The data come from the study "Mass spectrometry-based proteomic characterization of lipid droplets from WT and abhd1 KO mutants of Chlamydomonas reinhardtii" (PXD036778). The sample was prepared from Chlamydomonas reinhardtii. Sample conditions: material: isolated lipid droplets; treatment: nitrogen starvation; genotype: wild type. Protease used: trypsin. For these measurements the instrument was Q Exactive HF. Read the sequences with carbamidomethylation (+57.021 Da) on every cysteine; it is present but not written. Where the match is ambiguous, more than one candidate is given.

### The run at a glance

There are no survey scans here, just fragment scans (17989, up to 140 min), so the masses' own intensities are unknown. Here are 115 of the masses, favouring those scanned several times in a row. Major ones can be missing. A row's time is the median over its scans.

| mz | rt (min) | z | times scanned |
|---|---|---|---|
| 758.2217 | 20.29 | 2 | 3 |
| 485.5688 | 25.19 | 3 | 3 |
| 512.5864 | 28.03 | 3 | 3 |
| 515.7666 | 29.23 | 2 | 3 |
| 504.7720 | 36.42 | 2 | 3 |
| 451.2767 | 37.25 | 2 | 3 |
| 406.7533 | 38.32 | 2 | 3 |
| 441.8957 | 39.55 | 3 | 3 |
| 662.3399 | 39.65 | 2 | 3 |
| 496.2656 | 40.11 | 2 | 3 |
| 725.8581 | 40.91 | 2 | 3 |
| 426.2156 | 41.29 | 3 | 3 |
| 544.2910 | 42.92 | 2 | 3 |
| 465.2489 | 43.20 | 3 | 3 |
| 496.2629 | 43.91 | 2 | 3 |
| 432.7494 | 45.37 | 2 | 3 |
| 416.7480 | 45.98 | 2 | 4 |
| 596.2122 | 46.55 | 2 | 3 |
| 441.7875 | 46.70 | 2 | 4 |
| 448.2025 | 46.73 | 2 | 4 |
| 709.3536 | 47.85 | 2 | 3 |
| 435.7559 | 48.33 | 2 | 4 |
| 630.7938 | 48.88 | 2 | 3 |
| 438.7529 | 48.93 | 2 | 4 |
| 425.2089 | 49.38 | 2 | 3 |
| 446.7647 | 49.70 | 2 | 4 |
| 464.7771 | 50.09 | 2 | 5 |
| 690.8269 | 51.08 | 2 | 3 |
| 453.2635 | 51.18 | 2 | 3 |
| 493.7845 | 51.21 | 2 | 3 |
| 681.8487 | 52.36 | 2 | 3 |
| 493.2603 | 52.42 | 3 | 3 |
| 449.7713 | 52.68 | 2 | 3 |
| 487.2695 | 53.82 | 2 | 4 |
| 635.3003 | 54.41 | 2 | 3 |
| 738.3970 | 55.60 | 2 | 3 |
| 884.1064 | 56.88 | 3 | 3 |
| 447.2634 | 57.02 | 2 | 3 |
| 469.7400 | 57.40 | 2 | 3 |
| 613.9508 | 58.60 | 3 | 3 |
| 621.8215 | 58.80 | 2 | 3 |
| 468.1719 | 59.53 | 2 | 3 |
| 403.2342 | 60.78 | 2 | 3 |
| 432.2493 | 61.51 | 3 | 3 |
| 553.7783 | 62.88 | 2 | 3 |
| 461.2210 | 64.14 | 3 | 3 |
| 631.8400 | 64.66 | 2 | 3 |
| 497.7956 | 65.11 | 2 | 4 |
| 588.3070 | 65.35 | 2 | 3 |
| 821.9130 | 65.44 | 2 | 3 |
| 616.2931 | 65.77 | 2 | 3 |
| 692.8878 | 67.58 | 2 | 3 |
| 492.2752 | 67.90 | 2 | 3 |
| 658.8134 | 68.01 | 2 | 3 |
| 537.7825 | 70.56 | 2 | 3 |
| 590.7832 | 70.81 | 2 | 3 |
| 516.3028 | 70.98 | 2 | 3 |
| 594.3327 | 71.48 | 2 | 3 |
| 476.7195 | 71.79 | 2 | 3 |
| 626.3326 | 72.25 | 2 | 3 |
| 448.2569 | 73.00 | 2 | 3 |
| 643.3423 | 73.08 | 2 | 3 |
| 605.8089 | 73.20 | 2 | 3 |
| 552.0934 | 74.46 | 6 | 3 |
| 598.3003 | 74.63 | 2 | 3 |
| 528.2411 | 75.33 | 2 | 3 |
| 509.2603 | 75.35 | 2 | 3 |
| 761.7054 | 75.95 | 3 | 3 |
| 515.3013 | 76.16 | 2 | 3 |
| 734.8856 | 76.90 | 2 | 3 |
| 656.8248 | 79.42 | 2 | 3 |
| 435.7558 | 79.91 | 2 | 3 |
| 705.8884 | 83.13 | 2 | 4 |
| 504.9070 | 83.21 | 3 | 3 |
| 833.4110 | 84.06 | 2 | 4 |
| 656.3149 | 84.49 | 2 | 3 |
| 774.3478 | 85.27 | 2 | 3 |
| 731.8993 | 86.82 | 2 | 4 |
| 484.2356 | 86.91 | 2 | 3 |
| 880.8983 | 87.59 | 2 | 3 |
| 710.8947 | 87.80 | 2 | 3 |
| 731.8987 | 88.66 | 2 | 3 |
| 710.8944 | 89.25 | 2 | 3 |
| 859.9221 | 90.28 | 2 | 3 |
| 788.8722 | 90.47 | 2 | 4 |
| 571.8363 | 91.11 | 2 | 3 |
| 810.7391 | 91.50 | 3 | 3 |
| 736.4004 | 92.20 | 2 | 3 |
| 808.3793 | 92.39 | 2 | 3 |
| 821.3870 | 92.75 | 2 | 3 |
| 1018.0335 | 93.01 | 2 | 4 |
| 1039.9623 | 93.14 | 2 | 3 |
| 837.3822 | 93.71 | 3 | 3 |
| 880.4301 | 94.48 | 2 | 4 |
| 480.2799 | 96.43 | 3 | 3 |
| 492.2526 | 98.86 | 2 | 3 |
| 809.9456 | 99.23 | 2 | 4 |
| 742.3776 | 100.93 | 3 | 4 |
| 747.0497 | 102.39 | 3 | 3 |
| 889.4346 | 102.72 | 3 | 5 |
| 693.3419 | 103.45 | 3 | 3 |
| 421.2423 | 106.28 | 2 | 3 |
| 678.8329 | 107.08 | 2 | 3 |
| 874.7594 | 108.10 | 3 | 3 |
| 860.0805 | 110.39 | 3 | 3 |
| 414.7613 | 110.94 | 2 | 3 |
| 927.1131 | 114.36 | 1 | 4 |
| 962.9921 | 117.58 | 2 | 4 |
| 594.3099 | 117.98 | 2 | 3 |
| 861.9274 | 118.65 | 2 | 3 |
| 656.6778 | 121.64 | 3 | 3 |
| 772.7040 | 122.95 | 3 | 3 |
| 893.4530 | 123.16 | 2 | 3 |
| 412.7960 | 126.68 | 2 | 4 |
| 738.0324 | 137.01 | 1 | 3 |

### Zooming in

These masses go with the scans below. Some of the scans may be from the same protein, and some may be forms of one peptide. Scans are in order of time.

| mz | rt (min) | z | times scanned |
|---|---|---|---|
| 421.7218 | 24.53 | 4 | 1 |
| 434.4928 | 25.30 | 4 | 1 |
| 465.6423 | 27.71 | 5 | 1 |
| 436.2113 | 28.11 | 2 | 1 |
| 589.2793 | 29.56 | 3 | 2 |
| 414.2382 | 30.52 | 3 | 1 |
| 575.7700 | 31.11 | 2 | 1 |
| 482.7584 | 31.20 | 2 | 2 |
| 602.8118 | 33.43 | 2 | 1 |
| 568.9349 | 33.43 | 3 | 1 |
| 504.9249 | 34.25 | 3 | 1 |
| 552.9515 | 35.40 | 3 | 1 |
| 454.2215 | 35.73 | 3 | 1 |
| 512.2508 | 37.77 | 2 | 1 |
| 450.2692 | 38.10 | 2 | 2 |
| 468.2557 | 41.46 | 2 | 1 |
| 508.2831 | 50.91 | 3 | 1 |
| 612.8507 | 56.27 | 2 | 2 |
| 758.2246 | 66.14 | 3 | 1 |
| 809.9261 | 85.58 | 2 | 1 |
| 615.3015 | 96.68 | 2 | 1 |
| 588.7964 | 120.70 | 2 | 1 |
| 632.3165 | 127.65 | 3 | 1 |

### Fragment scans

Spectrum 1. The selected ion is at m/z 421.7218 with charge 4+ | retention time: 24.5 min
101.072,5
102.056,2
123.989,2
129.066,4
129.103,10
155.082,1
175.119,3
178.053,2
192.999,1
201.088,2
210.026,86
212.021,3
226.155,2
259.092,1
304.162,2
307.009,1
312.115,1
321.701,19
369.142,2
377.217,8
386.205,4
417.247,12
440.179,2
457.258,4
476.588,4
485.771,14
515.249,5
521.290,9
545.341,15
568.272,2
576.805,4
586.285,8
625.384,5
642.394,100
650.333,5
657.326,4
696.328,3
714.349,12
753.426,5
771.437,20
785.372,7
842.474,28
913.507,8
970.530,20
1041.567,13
Explained peaks: y1 (175.119), y2 (304.162), y3 (417.247), y4 (545.341), y5 (642.394), y5(2+) (321.701), y6 (771.437), y7 (842.474), y8 (913.507), y8(2+) (457.258), y9 (970.530), y9(2+) (485.771), y10 (1041.567), y10(2+) (521.290), y12(2+) (650.333), y13(3+) (476.588), b2 (129.066), b8 (714.349), y6-18 (753.426), y6-18(2+) (377.217), y11-18(2+) (576.805), b8-18 (696.328), a2 (101.072), int(EA) (201.088), int(PK) (226.155), int(EE) (259.092), int(GAKE) (386.205), imm(E) (102.056)
Peptide call: GAGAKEEAGAAEPKLER 99%
From: DUF1365-domain-containing protein (CHLRE_06g269300v5, A0A2K3DN87)

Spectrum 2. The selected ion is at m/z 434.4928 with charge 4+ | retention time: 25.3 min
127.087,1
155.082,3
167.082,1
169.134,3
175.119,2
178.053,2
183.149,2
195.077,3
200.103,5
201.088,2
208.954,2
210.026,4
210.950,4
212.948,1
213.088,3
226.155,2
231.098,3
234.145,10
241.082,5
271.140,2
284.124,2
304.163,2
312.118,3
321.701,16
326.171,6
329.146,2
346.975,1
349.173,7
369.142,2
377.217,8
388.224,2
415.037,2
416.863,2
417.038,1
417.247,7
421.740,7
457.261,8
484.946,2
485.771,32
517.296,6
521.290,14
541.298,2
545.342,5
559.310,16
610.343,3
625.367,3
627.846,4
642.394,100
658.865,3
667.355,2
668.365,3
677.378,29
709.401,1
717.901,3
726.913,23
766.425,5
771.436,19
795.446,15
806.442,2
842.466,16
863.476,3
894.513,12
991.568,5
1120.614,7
Explained peaks: y2 (234.145), y3 (349.173), y5 (559.310), y11(2+) (627.846), y12(2+) (677.378), y13(2+) (726.913), y13(3+) (484.946), y14(3+) (517.296), y14(4+) (388.224), y5-18 (541.298), int(PIN(+0.98)) (326.171)
Peptide call: AGGPVVRPQEGKPIN(+0.98)SK 90%
From: GTP-binding protein YPTC1 (YPTC1, Q39571)

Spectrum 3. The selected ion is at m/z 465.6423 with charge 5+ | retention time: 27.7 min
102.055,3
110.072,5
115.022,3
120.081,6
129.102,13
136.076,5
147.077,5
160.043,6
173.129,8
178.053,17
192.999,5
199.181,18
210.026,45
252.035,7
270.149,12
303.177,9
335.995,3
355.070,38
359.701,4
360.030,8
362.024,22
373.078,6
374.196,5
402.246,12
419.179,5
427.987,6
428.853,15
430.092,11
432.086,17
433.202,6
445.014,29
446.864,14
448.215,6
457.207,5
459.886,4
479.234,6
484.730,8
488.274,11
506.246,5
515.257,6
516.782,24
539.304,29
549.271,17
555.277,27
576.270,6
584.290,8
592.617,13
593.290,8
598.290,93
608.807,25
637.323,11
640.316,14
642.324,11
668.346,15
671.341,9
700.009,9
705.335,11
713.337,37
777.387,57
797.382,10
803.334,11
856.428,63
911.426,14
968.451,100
Explained peaks: y2 (303.177), y3 (402.246), y4 (539.304), y5 (668.346), y6 (797.382), y7 (911.426), y8 (968.451), y8(2+) (484.730), y10(2+) (584.290), y12(2+) (713.337), y13(2+) (777.387), y18(3+) (700.009), a2 (199.181), imm(E) (102.055), imm(H) (110.072)
Peptide call: IISSIEQKEEAKGNEEHVQR 99%
From: 14-3-3-like protein (P52908)

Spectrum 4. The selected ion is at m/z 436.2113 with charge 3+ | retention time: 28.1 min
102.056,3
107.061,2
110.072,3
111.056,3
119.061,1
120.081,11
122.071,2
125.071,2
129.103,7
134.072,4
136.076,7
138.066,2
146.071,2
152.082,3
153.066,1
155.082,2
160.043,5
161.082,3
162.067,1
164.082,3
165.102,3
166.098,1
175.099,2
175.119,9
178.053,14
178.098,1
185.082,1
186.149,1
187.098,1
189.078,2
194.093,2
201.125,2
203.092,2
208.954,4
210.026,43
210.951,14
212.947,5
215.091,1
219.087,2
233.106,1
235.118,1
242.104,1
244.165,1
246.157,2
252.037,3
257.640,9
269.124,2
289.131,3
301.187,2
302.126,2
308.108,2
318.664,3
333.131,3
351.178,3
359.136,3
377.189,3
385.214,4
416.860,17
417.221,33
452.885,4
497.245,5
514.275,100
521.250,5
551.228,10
Explained peaks: y1 (175.119), y2 (246.157), y4 (417.221), y5 (514.275), y5(2+) (257.640), b2 (308.108), b4 (551.228), y5-17 (497.245), int(PG) (155.082), int(PGN) (269.124), int(CK) (289.131), imm(E) (102.056), imm(F) (120.081)
Peptide call: FCKDIEPGNAR 99%
From: Golgi apparatus protein 1 (CHLRE_12g512000v5, A0A2K3D2H8)

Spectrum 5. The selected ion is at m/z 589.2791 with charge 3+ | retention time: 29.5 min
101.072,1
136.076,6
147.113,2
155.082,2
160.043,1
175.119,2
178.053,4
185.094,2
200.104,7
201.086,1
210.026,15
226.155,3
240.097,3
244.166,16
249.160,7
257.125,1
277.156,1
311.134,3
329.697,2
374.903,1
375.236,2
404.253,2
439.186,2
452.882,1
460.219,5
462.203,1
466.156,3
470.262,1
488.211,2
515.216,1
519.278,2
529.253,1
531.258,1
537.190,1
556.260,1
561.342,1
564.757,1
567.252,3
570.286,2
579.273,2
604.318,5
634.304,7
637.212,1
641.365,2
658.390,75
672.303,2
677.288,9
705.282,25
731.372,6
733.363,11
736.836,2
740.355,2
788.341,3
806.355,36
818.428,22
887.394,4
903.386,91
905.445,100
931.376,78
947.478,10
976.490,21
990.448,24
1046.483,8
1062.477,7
Explained peaks: y1 (147.113), y3 (404.253), y4 (519.278), y5 (634.304), y7 (806.355), b2 (277.156), b5 (604.318), y7-18 (788.341), y12-18(2+) (672.303), b13-18(2+) (736.836), a2 (249.160), imm(Q) (101.072), imm(Y) (136.076)
Peptide call: YLQQAEQVGDDDKEK 90%
From: Uncharacterized protein (CHLRE_13g566250v5, A0A2K3CZ99)

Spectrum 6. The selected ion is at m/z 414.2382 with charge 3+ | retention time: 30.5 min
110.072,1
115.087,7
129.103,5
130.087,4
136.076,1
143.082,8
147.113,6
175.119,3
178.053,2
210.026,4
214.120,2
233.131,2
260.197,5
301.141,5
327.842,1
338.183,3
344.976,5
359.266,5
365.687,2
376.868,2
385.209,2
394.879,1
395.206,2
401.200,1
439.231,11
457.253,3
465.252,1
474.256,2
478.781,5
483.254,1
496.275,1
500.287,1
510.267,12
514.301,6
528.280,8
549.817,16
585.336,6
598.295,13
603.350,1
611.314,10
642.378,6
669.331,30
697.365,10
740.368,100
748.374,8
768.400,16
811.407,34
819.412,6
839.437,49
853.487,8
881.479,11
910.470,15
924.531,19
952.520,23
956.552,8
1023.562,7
Explained peaks: y1 (147.113), y2 (260.197), y3 (359.266), y6 (642.378), y9 (956.552), y9(2+) (478.781), y10(2+) (514.301), y11(2+) (549.817), y12(2+) (585.336), b2 (143.082), b3 (214.120), y1-18 (129.103), y1-17 (130.087), a2 (115.087)
Peptide call: AAAASARPADVLK 99%
From: Proton pump-interactor 1 (CHLRE_03g194350v5, A0A2K3DYI3)

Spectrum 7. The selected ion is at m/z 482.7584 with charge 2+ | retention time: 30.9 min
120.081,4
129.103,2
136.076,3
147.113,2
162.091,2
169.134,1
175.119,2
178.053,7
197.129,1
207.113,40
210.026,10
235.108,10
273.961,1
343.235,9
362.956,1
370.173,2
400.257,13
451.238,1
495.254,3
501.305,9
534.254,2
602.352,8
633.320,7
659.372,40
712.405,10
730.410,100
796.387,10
Explained peaks: y1 (147.113), y3 (343.235), y4 (400.257), y5 (501.305), y6 (602.352), y7 (659.372), y8 (730.410), b2 (235.108), y1-18 (129.103), y8-18 (712.405), a2 (207.113), int(PV-28) (169.134), int(PV) (197.129), imm(F) (120.081)
Peptide call: SFAGTTGPVK 99%
From: DUF1365-domain-containing protein (CHLRE_06g269300v5, A0A2K3DN87)

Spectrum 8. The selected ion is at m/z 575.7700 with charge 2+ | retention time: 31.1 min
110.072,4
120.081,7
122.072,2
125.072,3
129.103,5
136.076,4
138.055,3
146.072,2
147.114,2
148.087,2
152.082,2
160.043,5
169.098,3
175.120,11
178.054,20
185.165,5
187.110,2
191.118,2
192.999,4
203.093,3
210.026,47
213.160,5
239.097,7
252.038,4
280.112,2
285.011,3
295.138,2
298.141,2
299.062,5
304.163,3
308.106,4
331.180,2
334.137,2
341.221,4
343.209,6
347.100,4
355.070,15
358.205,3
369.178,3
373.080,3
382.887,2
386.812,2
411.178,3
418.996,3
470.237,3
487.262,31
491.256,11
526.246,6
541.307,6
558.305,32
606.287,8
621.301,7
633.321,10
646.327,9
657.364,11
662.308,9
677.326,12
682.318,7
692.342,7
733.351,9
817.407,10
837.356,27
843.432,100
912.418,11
Explained peaks: y1 (175.120), y5 (487.262), y6 (558.305), y7 (657.364), y9 (843.432), b2 (308.106), y5-17 (470.237), a2 (280.112), int(CGE) (347.100), imm(F) (120.081)
Peptide call: FCGEVAPGSAR 99%
From: Golgi apparatus protein 1 (CHLRE_12g503500v5, A0A2K3D338)
Further peaks fit a co-eluting peptide: VLVCADGATSR, 2+, precursor 574.79. Ions: b2 (213.160), y5 (491.256), y6 (606.287), y7 (677.326), y8 (837.356)

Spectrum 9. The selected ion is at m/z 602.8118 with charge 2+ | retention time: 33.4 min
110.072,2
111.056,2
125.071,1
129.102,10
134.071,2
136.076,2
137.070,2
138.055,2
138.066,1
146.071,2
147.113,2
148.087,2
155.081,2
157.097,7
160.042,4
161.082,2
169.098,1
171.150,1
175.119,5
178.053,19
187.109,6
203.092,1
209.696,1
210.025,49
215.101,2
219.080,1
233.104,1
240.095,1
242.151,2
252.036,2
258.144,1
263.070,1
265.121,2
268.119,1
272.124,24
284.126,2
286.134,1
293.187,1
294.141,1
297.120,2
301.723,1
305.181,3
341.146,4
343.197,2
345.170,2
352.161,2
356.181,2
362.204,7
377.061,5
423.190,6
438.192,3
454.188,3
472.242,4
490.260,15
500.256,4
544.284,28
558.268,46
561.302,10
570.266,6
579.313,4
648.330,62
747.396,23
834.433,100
Explained peaks: y1 (147.113), y3 (305.181), y4 (362.204), y6 (490.260), y7 (561.302), y8 (648.330), y9 (747.396), y10 (834.433), b2 (157.097), b3 (272.124), a2 (129.102), int(VS-18) (169.098), int(VS) (187.109), int(VD) (215.101), int(VSA) (258.144)
Peptide call: GVDVSVSAGAGSAK 99%
From: Mitochondrial NADH:ubiquinone oxidoreductase 19 kDa subunit (CHLRE_09g416150v5, Q6QAY3)

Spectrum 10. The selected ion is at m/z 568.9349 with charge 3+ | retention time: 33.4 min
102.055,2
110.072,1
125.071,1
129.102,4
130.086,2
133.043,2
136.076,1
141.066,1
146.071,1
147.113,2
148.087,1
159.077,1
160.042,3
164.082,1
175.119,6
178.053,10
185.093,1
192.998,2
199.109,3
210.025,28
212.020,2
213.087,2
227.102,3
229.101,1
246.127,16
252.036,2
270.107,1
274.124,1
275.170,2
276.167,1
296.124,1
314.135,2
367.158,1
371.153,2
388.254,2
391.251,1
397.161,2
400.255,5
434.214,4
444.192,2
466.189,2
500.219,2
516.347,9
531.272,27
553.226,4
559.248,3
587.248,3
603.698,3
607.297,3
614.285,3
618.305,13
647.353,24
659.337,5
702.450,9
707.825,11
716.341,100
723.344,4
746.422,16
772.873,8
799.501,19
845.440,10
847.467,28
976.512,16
Explained peaks: y1 (175.119), y3 (434.214), y4 (531.272), y5 (618.305), y7 (845.440), y12(2+) (716.341), y13(2+) (772.873), b2 (274.124), y10-17(2+) (607.297), y12-17(2+) (707.825), a1 (133.043), a2 (246.127), int(SP) (185.093), int(SPVC) (444.192), int(NNRD) (500.219)
Peptide call: CLSNNRDNLSPVCR 99%
From: Golgi apparatus protein 1 (CHLRE_12g512000v5, A0A2K3D2H8)

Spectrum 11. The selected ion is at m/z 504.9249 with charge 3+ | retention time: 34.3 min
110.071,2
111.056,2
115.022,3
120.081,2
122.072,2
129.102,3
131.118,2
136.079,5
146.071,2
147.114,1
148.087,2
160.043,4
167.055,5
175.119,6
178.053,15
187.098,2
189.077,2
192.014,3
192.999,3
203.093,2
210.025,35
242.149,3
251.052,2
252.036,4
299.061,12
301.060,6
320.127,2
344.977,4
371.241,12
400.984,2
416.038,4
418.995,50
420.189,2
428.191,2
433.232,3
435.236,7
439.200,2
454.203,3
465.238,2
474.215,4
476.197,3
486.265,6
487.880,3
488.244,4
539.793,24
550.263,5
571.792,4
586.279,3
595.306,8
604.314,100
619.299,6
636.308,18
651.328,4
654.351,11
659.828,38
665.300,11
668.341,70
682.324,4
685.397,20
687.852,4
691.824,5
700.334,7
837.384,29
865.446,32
Explained peaks: y1 (175.119), y3 (435.236), y4 (550.263), y8(2+) (465.238), y10(2+) (571.792), y11(2+) (636.308), y12(2+) (700.334), b2 (242.149), y3-64 (371.241), y4-64 (486.265), y6-64 (654.351), y8-64 (865.446), y8-64(2+) (433.232), y10-64(2+) (539.793), y11-64(2+) (604.314), y12-64(2+) (668.341), y12-17(2+) (691.824)
Peptide call: IQEGRPNPADLM(+15.99)R 90%
From: Carbamoyl phosphate synthase arginine-specific large chain, chloroplastic (CHLRE_08g358580v5, A0A2K3DGA4)

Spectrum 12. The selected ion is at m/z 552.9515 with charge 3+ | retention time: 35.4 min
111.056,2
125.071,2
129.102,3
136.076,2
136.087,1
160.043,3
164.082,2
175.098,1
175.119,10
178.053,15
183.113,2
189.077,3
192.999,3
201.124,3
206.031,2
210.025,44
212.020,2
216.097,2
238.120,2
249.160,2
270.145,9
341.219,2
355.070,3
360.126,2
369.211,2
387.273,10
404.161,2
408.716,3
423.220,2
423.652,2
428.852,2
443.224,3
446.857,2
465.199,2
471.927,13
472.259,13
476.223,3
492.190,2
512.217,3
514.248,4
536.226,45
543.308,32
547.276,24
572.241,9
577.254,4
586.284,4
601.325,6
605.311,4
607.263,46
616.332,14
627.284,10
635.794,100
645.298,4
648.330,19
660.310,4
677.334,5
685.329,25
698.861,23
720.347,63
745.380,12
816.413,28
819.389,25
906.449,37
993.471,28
Explained peaks: y1 (175.119), y3 (387.273), y6 (616.332), y7 (745.380), y10(2+) (543.308), y13(3+) (471.927), b5 (572.241), b6 (685.329), b12(2+) (635.794), y13-17(2+) (698.861), b12-17(2+) (627.284), a2 (216.097), parent-17(3+) (547.276), y13(3+) M+1 (472.259)
Peptide call: NEGRDLAREGGDVIR 90%
From: Ribulose bisphosphate carboxylase large chain (rbcL, P00877)
Further peaks fit a co-eluting peptide: ISSVLAGGSCR, 2+, precursor 553.78. Ions: b2 (201.124), y5 (536.226), y6 (607.263), y7 (720.347), y9 (906.449)

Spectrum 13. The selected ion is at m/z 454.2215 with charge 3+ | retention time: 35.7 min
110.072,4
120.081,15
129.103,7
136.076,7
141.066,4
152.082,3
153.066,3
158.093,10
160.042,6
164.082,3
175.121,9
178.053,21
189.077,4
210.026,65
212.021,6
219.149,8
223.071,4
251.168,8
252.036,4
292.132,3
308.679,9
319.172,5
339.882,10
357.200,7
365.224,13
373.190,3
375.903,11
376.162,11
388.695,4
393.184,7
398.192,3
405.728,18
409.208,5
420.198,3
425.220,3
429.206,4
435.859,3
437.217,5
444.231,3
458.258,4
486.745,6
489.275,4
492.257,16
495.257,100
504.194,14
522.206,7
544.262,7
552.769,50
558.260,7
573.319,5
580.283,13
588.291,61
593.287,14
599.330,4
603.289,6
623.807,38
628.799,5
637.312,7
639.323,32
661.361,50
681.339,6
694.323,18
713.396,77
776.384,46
Explained peaks: y1 (175.121), y2 (393.184), y3 (492.257), y4 (639.323), y5 (776.384), y5(2+) (388.695), y7(2+) (495.257), y8(2+) (552.769), y9(2+) (588.291), y10(2+) (623.807), y2-17 (376.162), y7-17(2+) (486.745), y8-17(2+) (544.262), a2 (158.093), imm(H) (110.072), imm(F) (120.081)
Peptide call: NAADGRHFVW(+31.99)R 90%
From: DUF1365-domain-containing protein (CHLRE_06g269300v5, A0A2K3DN87)

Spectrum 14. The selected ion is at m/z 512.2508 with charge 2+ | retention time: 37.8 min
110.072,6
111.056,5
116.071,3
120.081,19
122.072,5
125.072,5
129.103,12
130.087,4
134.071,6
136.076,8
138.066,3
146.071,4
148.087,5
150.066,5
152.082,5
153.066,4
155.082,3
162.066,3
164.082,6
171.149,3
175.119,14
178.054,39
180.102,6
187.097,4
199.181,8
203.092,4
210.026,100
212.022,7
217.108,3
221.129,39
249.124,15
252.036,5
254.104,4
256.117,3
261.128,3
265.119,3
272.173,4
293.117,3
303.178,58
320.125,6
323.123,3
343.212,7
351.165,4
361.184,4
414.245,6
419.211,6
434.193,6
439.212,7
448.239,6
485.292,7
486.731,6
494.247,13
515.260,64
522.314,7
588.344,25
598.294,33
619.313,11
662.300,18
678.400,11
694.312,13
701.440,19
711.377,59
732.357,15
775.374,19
Explained peaks: y1 (175.119), y2 (303.178), y4 (515.260), y5 (662.300), y6 (775.374), b2 (249.124), y5-64 (598.294), y6-64 (711.377), a2 (221.129), imm(F) (120.081)
Peptide call: TFIM(+15.99)PDQR 99%
From: amidophosphoribosyltransferase (CHLRE_05g234638v5, A0A2K3DSL4)

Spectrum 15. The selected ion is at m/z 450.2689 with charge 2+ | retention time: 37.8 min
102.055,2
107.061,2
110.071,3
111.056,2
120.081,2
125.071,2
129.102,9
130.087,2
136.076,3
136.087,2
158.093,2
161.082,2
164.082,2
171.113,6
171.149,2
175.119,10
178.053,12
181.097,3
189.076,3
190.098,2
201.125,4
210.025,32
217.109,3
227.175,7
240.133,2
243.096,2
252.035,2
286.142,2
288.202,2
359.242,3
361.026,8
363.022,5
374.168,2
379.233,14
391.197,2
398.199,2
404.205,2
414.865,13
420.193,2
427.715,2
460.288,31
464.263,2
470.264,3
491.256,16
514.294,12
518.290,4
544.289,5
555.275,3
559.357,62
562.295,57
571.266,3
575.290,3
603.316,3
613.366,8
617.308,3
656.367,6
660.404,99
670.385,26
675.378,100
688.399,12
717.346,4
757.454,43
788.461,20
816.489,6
Explained peaks: y1 (175.119), y2 (288.202), y3 (359.242), y4 (460.288), y5 (559.357), y6 (660.404), y7 (757.454), y7(2+) (379.233), b3 (240.133), y1-17 (158.093), b2-18 (125.071), int(PTVTA) (470.264)
Peptide call: AAPTVTALR 99%
From: DoxX family protein (CHLRE_03g187250v5, A8IRP5)

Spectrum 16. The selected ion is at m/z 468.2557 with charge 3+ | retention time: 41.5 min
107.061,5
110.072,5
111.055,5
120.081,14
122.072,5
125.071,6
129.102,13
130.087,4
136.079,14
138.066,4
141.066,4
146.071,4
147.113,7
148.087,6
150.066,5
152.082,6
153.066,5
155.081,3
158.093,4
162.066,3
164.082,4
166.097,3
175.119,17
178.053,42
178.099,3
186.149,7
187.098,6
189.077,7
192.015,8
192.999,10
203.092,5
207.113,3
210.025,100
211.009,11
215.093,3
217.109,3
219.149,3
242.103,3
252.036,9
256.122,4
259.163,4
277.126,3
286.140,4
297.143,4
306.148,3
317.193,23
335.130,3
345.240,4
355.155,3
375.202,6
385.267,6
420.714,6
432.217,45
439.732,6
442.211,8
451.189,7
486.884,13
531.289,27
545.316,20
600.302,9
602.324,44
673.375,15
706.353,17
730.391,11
Explained peaks: y1 (175.119), y3 (317.193), y4 (432.217), y5 (531.289), y6 (602.324), y7 (730.391), b4 (545.316), b5 (673.375), y1-17 (158.093), y8-18(2+) (420.714), int(AVD) (286.140), imm(F) (120.081)
Peptide call: LRQFQQAVDAAR 99%
From: Clathrin heavy chain (CHLRE_02g101400v5, A0A2K3E2B8)

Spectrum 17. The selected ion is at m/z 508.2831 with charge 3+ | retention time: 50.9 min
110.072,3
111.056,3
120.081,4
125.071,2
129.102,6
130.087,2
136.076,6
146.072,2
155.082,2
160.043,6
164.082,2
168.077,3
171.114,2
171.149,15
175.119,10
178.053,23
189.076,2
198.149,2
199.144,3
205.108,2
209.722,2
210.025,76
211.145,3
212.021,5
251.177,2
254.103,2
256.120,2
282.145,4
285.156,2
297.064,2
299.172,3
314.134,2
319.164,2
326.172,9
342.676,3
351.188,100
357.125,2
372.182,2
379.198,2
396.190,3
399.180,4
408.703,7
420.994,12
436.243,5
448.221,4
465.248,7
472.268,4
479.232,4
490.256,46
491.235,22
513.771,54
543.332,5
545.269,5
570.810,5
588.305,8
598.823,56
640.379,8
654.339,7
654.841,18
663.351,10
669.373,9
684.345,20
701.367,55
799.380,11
Explained peaks: y1 (175.119), y6 (701.367), y6(2+) (351.188), y7(2+) (408.703), y8(2+) (465.248), y9(2+) (513.771), y11(2+) (598.823), b2 (199.144), y6-17 (684.345), y6-17(2+) (342.676), y12-17(2+) (654.339), a2 (171.149), int(GP) (155.082), int(GL) (171.114), int(LP) (211.145), int(VQG) (285.156), int(QGL) (299.172), int(PID) (326.172)
Peptide call: VVQGLPIDGPSRER 99%
From: Malate dehydrogenase (CHLRE_02g145800v5, A0A2K3E3Q0)

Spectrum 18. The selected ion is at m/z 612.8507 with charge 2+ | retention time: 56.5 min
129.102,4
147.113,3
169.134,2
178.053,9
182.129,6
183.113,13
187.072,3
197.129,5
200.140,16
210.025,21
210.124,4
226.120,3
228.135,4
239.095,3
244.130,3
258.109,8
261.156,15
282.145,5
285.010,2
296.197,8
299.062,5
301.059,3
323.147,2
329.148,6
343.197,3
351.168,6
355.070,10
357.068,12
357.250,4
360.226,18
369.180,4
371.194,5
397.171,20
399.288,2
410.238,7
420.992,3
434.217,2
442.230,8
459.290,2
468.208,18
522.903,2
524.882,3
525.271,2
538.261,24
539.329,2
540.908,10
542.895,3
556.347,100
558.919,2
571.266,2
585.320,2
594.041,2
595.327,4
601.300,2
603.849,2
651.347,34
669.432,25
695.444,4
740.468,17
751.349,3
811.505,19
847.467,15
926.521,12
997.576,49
Explained peaks: y1 (147.113), y2 (261.156), y3 (360.226), y4 (459.290), y5 (556.347), y6 (669.432), y7 (740.468), y8 (811.505), y10 (997.576), b2 (228.135), y1-18 (129.102), y2-17 (244.130), y3-17 (343.197), b2-18 (210.124), b3-17 (282.145), b4-17 (397.171), b5-17 (468.208), b6-18 (538.261), b7-18 (651.347), b9-18 (847.467), a2 (200.140), parent-18(2+) (603.849), int(PV-28) (169.134), int(AD) (187.072), int(PV) (197.129), int(ADA) (258.109), int(PVV) (296.197), int(ADAA) (329.148), int(DAAL) (371.194), int(PVVN) (410.238)
Peptide call: QVADAALPVVNK 99%
From: Reticulon-like protein (CHLRE_06g308950v5, A0A2K3DRI8)

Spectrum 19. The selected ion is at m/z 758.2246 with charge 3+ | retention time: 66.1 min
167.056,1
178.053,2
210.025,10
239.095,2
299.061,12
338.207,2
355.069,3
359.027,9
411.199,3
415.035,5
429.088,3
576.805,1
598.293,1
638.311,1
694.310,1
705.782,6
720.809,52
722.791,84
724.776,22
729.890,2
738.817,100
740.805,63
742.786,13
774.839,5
Explained peaks: no assignments
Peptide call: unidentified

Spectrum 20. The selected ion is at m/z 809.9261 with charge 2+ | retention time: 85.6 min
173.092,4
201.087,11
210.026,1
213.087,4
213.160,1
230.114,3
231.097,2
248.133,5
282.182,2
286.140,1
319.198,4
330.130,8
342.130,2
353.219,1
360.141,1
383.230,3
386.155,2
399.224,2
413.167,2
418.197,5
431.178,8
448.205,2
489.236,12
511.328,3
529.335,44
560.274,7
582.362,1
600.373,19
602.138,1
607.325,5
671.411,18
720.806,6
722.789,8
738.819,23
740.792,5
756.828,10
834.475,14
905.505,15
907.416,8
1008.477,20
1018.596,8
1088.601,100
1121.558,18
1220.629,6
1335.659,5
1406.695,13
Explained peaks: y5 (607.325), y9 (1008.477), y10 (1121.558), y11 (1220.629), y12 (1335.659), y13 (1406.695), b2 (213.160), b4 (399.224)
Peptide call: IVADVITGNEPSTFR 99%
From: Rhodanese domain-containing protein (CHLRE_06g271200v5, A0A2K3DNE4)

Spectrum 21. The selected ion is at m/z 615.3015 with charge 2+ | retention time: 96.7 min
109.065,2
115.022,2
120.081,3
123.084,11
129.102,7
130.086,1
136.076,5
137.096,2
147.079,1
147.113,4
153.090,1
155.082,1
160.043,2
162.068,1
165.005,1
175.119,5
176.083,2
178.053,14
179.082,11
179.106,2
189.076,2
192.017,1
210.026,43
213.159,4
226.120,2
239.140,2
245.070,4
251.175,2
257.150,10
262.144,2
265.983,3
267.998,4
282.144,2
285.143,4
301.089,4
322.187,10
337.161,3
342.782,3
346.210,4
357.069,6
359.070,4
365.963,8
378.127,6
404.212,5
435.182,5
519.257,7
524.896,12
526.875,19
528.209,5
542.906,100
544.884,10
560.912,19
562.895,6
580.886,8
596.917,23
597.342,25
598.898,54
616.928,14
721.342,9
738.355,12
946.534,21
Explained peaks: no assignments
Peptide call: no confident match

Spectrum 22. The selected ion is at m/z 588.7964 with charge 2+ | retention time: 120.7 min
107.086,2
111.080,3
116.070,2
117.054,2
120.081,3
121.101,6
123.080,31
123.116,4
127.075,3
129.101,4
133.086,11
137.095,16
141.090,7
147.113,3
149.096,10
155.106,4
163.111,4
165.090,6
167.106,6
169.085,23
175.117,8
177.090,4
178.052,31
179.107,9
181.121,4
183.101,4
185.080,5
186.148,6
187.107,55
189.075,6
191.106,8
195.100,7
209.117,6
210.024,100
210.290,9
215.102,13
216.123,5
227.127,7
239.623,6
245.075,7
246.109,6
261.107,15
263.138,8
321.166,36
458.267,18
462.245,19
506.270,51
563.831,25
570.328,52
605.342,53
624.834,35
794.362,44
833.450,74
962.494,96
Explained peaks: y1 (175.117), y3 (506.270), y4 (605.342), y6 (833.450), y7 (962.494), b2 (215.102), a2 (187.107)
Peptide call: DVEDLVLW(+31.99)R 90%
From: Reticulon-like protein (CHLRE_06g308950v5, A0A2K3DRI8)

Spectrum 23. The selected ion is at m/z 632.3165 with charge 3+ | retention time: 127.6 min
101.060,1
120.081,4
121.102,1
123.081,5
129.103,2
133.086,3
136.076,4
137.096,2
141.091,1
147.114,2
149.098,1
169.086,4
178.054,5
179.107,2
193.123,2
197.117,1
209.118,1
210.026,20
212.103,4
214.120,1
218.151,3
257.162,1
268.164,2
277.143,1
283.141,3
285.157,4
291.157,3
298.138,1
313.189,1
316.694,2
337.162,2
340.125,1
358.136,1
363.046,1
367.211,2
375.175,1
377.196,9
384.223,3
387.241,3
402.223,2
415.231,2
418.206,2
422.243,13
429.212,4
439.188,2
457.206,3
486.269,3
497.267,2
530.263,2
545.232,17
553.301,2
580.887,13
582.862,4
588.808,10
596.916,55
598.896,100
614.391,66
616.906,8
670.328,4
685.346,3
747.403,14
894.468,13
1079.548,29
Explained peaks: y1 (147.114), y2 (218.151), y4 (422.243), y5(2+) (268.164), y6(2+) (316.694), y7 (747.403), y8 (894.468), y11 (1079.548), y12(2+) (588.808), y13(2+) (670.328), b5 (358.136), b6 (457.206), y1-18 (129.103), b5-18 (340.125), b6-18 (439.188), a6 (429.212), int(PGG) (212.103), int(GGV) (214.120), int(PGGA) (283.141), int(AGGV) (285.157), int(GGVV) (313.189), int(PLGFA) (486.269), int(PGGAFD) (545.232), imm(F) (120.081), imm(Y) (136.076)
Peptide call: GDAGGVVYPGGAFDPLGFAK 99%
From: Chlorophyll a-b binding protein, chloroplastic (Lhca1, Q05093)

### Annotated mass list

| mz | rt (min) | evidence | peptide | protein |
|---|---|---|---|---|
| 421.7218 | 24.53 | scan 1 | GAGAKEEAGAAEPKLER | DUF1365-domain-containing protein (A0A2K3DN87) |
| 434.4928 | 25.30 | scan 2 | AGGPVVRPQEGKPIN(+0.98)SK | YPTC1 |
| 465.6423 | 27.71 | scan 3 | IISSIEQKEEAKGNEEHVQR | 14-3-3-like protein (P52908) |
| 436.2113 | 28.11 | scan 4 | FCKDIEPGNAR | Golgi apparatus protein 1 (A0A2K3D2H8) |
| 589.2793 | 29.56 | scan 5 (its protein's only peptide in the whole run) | YLQQAEQVGDDDKEK | Uncharacterized protein (A0A2K3CZ99) (rests on one peptide) |
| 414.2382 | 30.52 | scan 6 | AAAASARPADVLK | Proton pump-interactor 1 (A0A2K3DYI3) |
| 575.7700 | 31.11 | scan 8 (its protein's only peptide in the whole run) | FCGEVAPGSAR | Golgi apparatus protein 1 (A0A2K3D338) (rests on one peptide) |
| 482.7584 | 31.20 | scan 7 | SFAGTTGPVK | DUF1365-domain-containing protein (A0A2K3DN87) |
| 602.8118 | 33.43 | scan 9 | GVDVSVSAGAGSAK | Mitochondrial NADH:ubiquinone oxidoreductase 19 kDa subunit (Q6QAY3) |
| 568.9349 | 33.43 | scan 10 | CLSNNRDNLSPVCR | Golgi apparatus protein 1 (A0A2K3D2H8) |
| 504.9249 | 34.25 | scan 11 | IQEGRPNPADLM(+15.99)R | Carbamoyl phosphate synthase arginine-specific large chain, chloroplastic (A0A2K3DGA4) |
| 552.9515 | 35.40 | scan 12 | NEGRDLAREGGDVIR | rbcL |
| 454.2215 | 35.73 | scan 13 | NAADGRHFVW(+31.99)R | DUF1365-domain-containing protein (A0A2K3DN87) |
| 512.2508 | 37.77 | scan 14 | TFIM(+15.99)PDQR | amidophosphoribosyltransferase (A0A2K3DSL4) |
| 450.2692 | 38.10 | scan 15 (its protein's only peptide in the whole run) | AAPTVTALR | DoxX family protein (A8IRP5) (rests on one peptide) |
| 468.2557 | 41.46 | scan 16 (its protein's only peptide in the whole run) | LRQFQQAVDAAR | Clathrin heavy chain (A0A2K3E2B8) (rests on one peptide) |
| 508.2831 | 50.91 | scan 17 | VVQGLPIDGPSRER | Malate dehydrogenase (A0A2K3E3Q0) |
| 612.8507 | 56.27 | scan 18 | QVADAALPVVNK | Reticulon-like protein (A0A2K3DRI8) |
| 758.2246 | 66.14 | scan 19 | no label | - |
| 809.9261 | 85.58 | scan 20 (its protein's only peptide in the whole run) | IVADVITGNEPSTFR | Rhodanese domain-containing protein (A0A2K3DNE4) (rests on one peptide) |
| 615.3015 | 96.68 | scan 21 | no label | - |
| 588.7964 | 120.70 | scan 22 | DVEDLVLW(+31.99)R | Reticulon-like protein (A0A2K3DRI8) |
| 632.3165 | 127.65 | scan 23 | GDAGGVVYPGGAFDPLGFAK | Lhca1 |

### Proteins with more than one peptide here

- Scans 1, 7 and 13: 3 peptides of DUF1365-domain-containing protein (CHLRE_06g269300v5, A0A2K3DN87). These scans cover residues 29-38, 73-89 and 338-348 of its 359 residues.
- Scans 4 and 10: 2 peptides of Golgi apparatus protein 1 (CHLRE_12g512000v5, A0A2K3D2H8). These scans cover residues 454-464 and 591-604 of its 1094 residues.
- Scans 18 and 22: 2 peptides of Reticulon-like protein (CHLRE_06g308950v5, A0A2K3DRI8). These scans cover residues 18-26 and 99-110 of its 209 residues.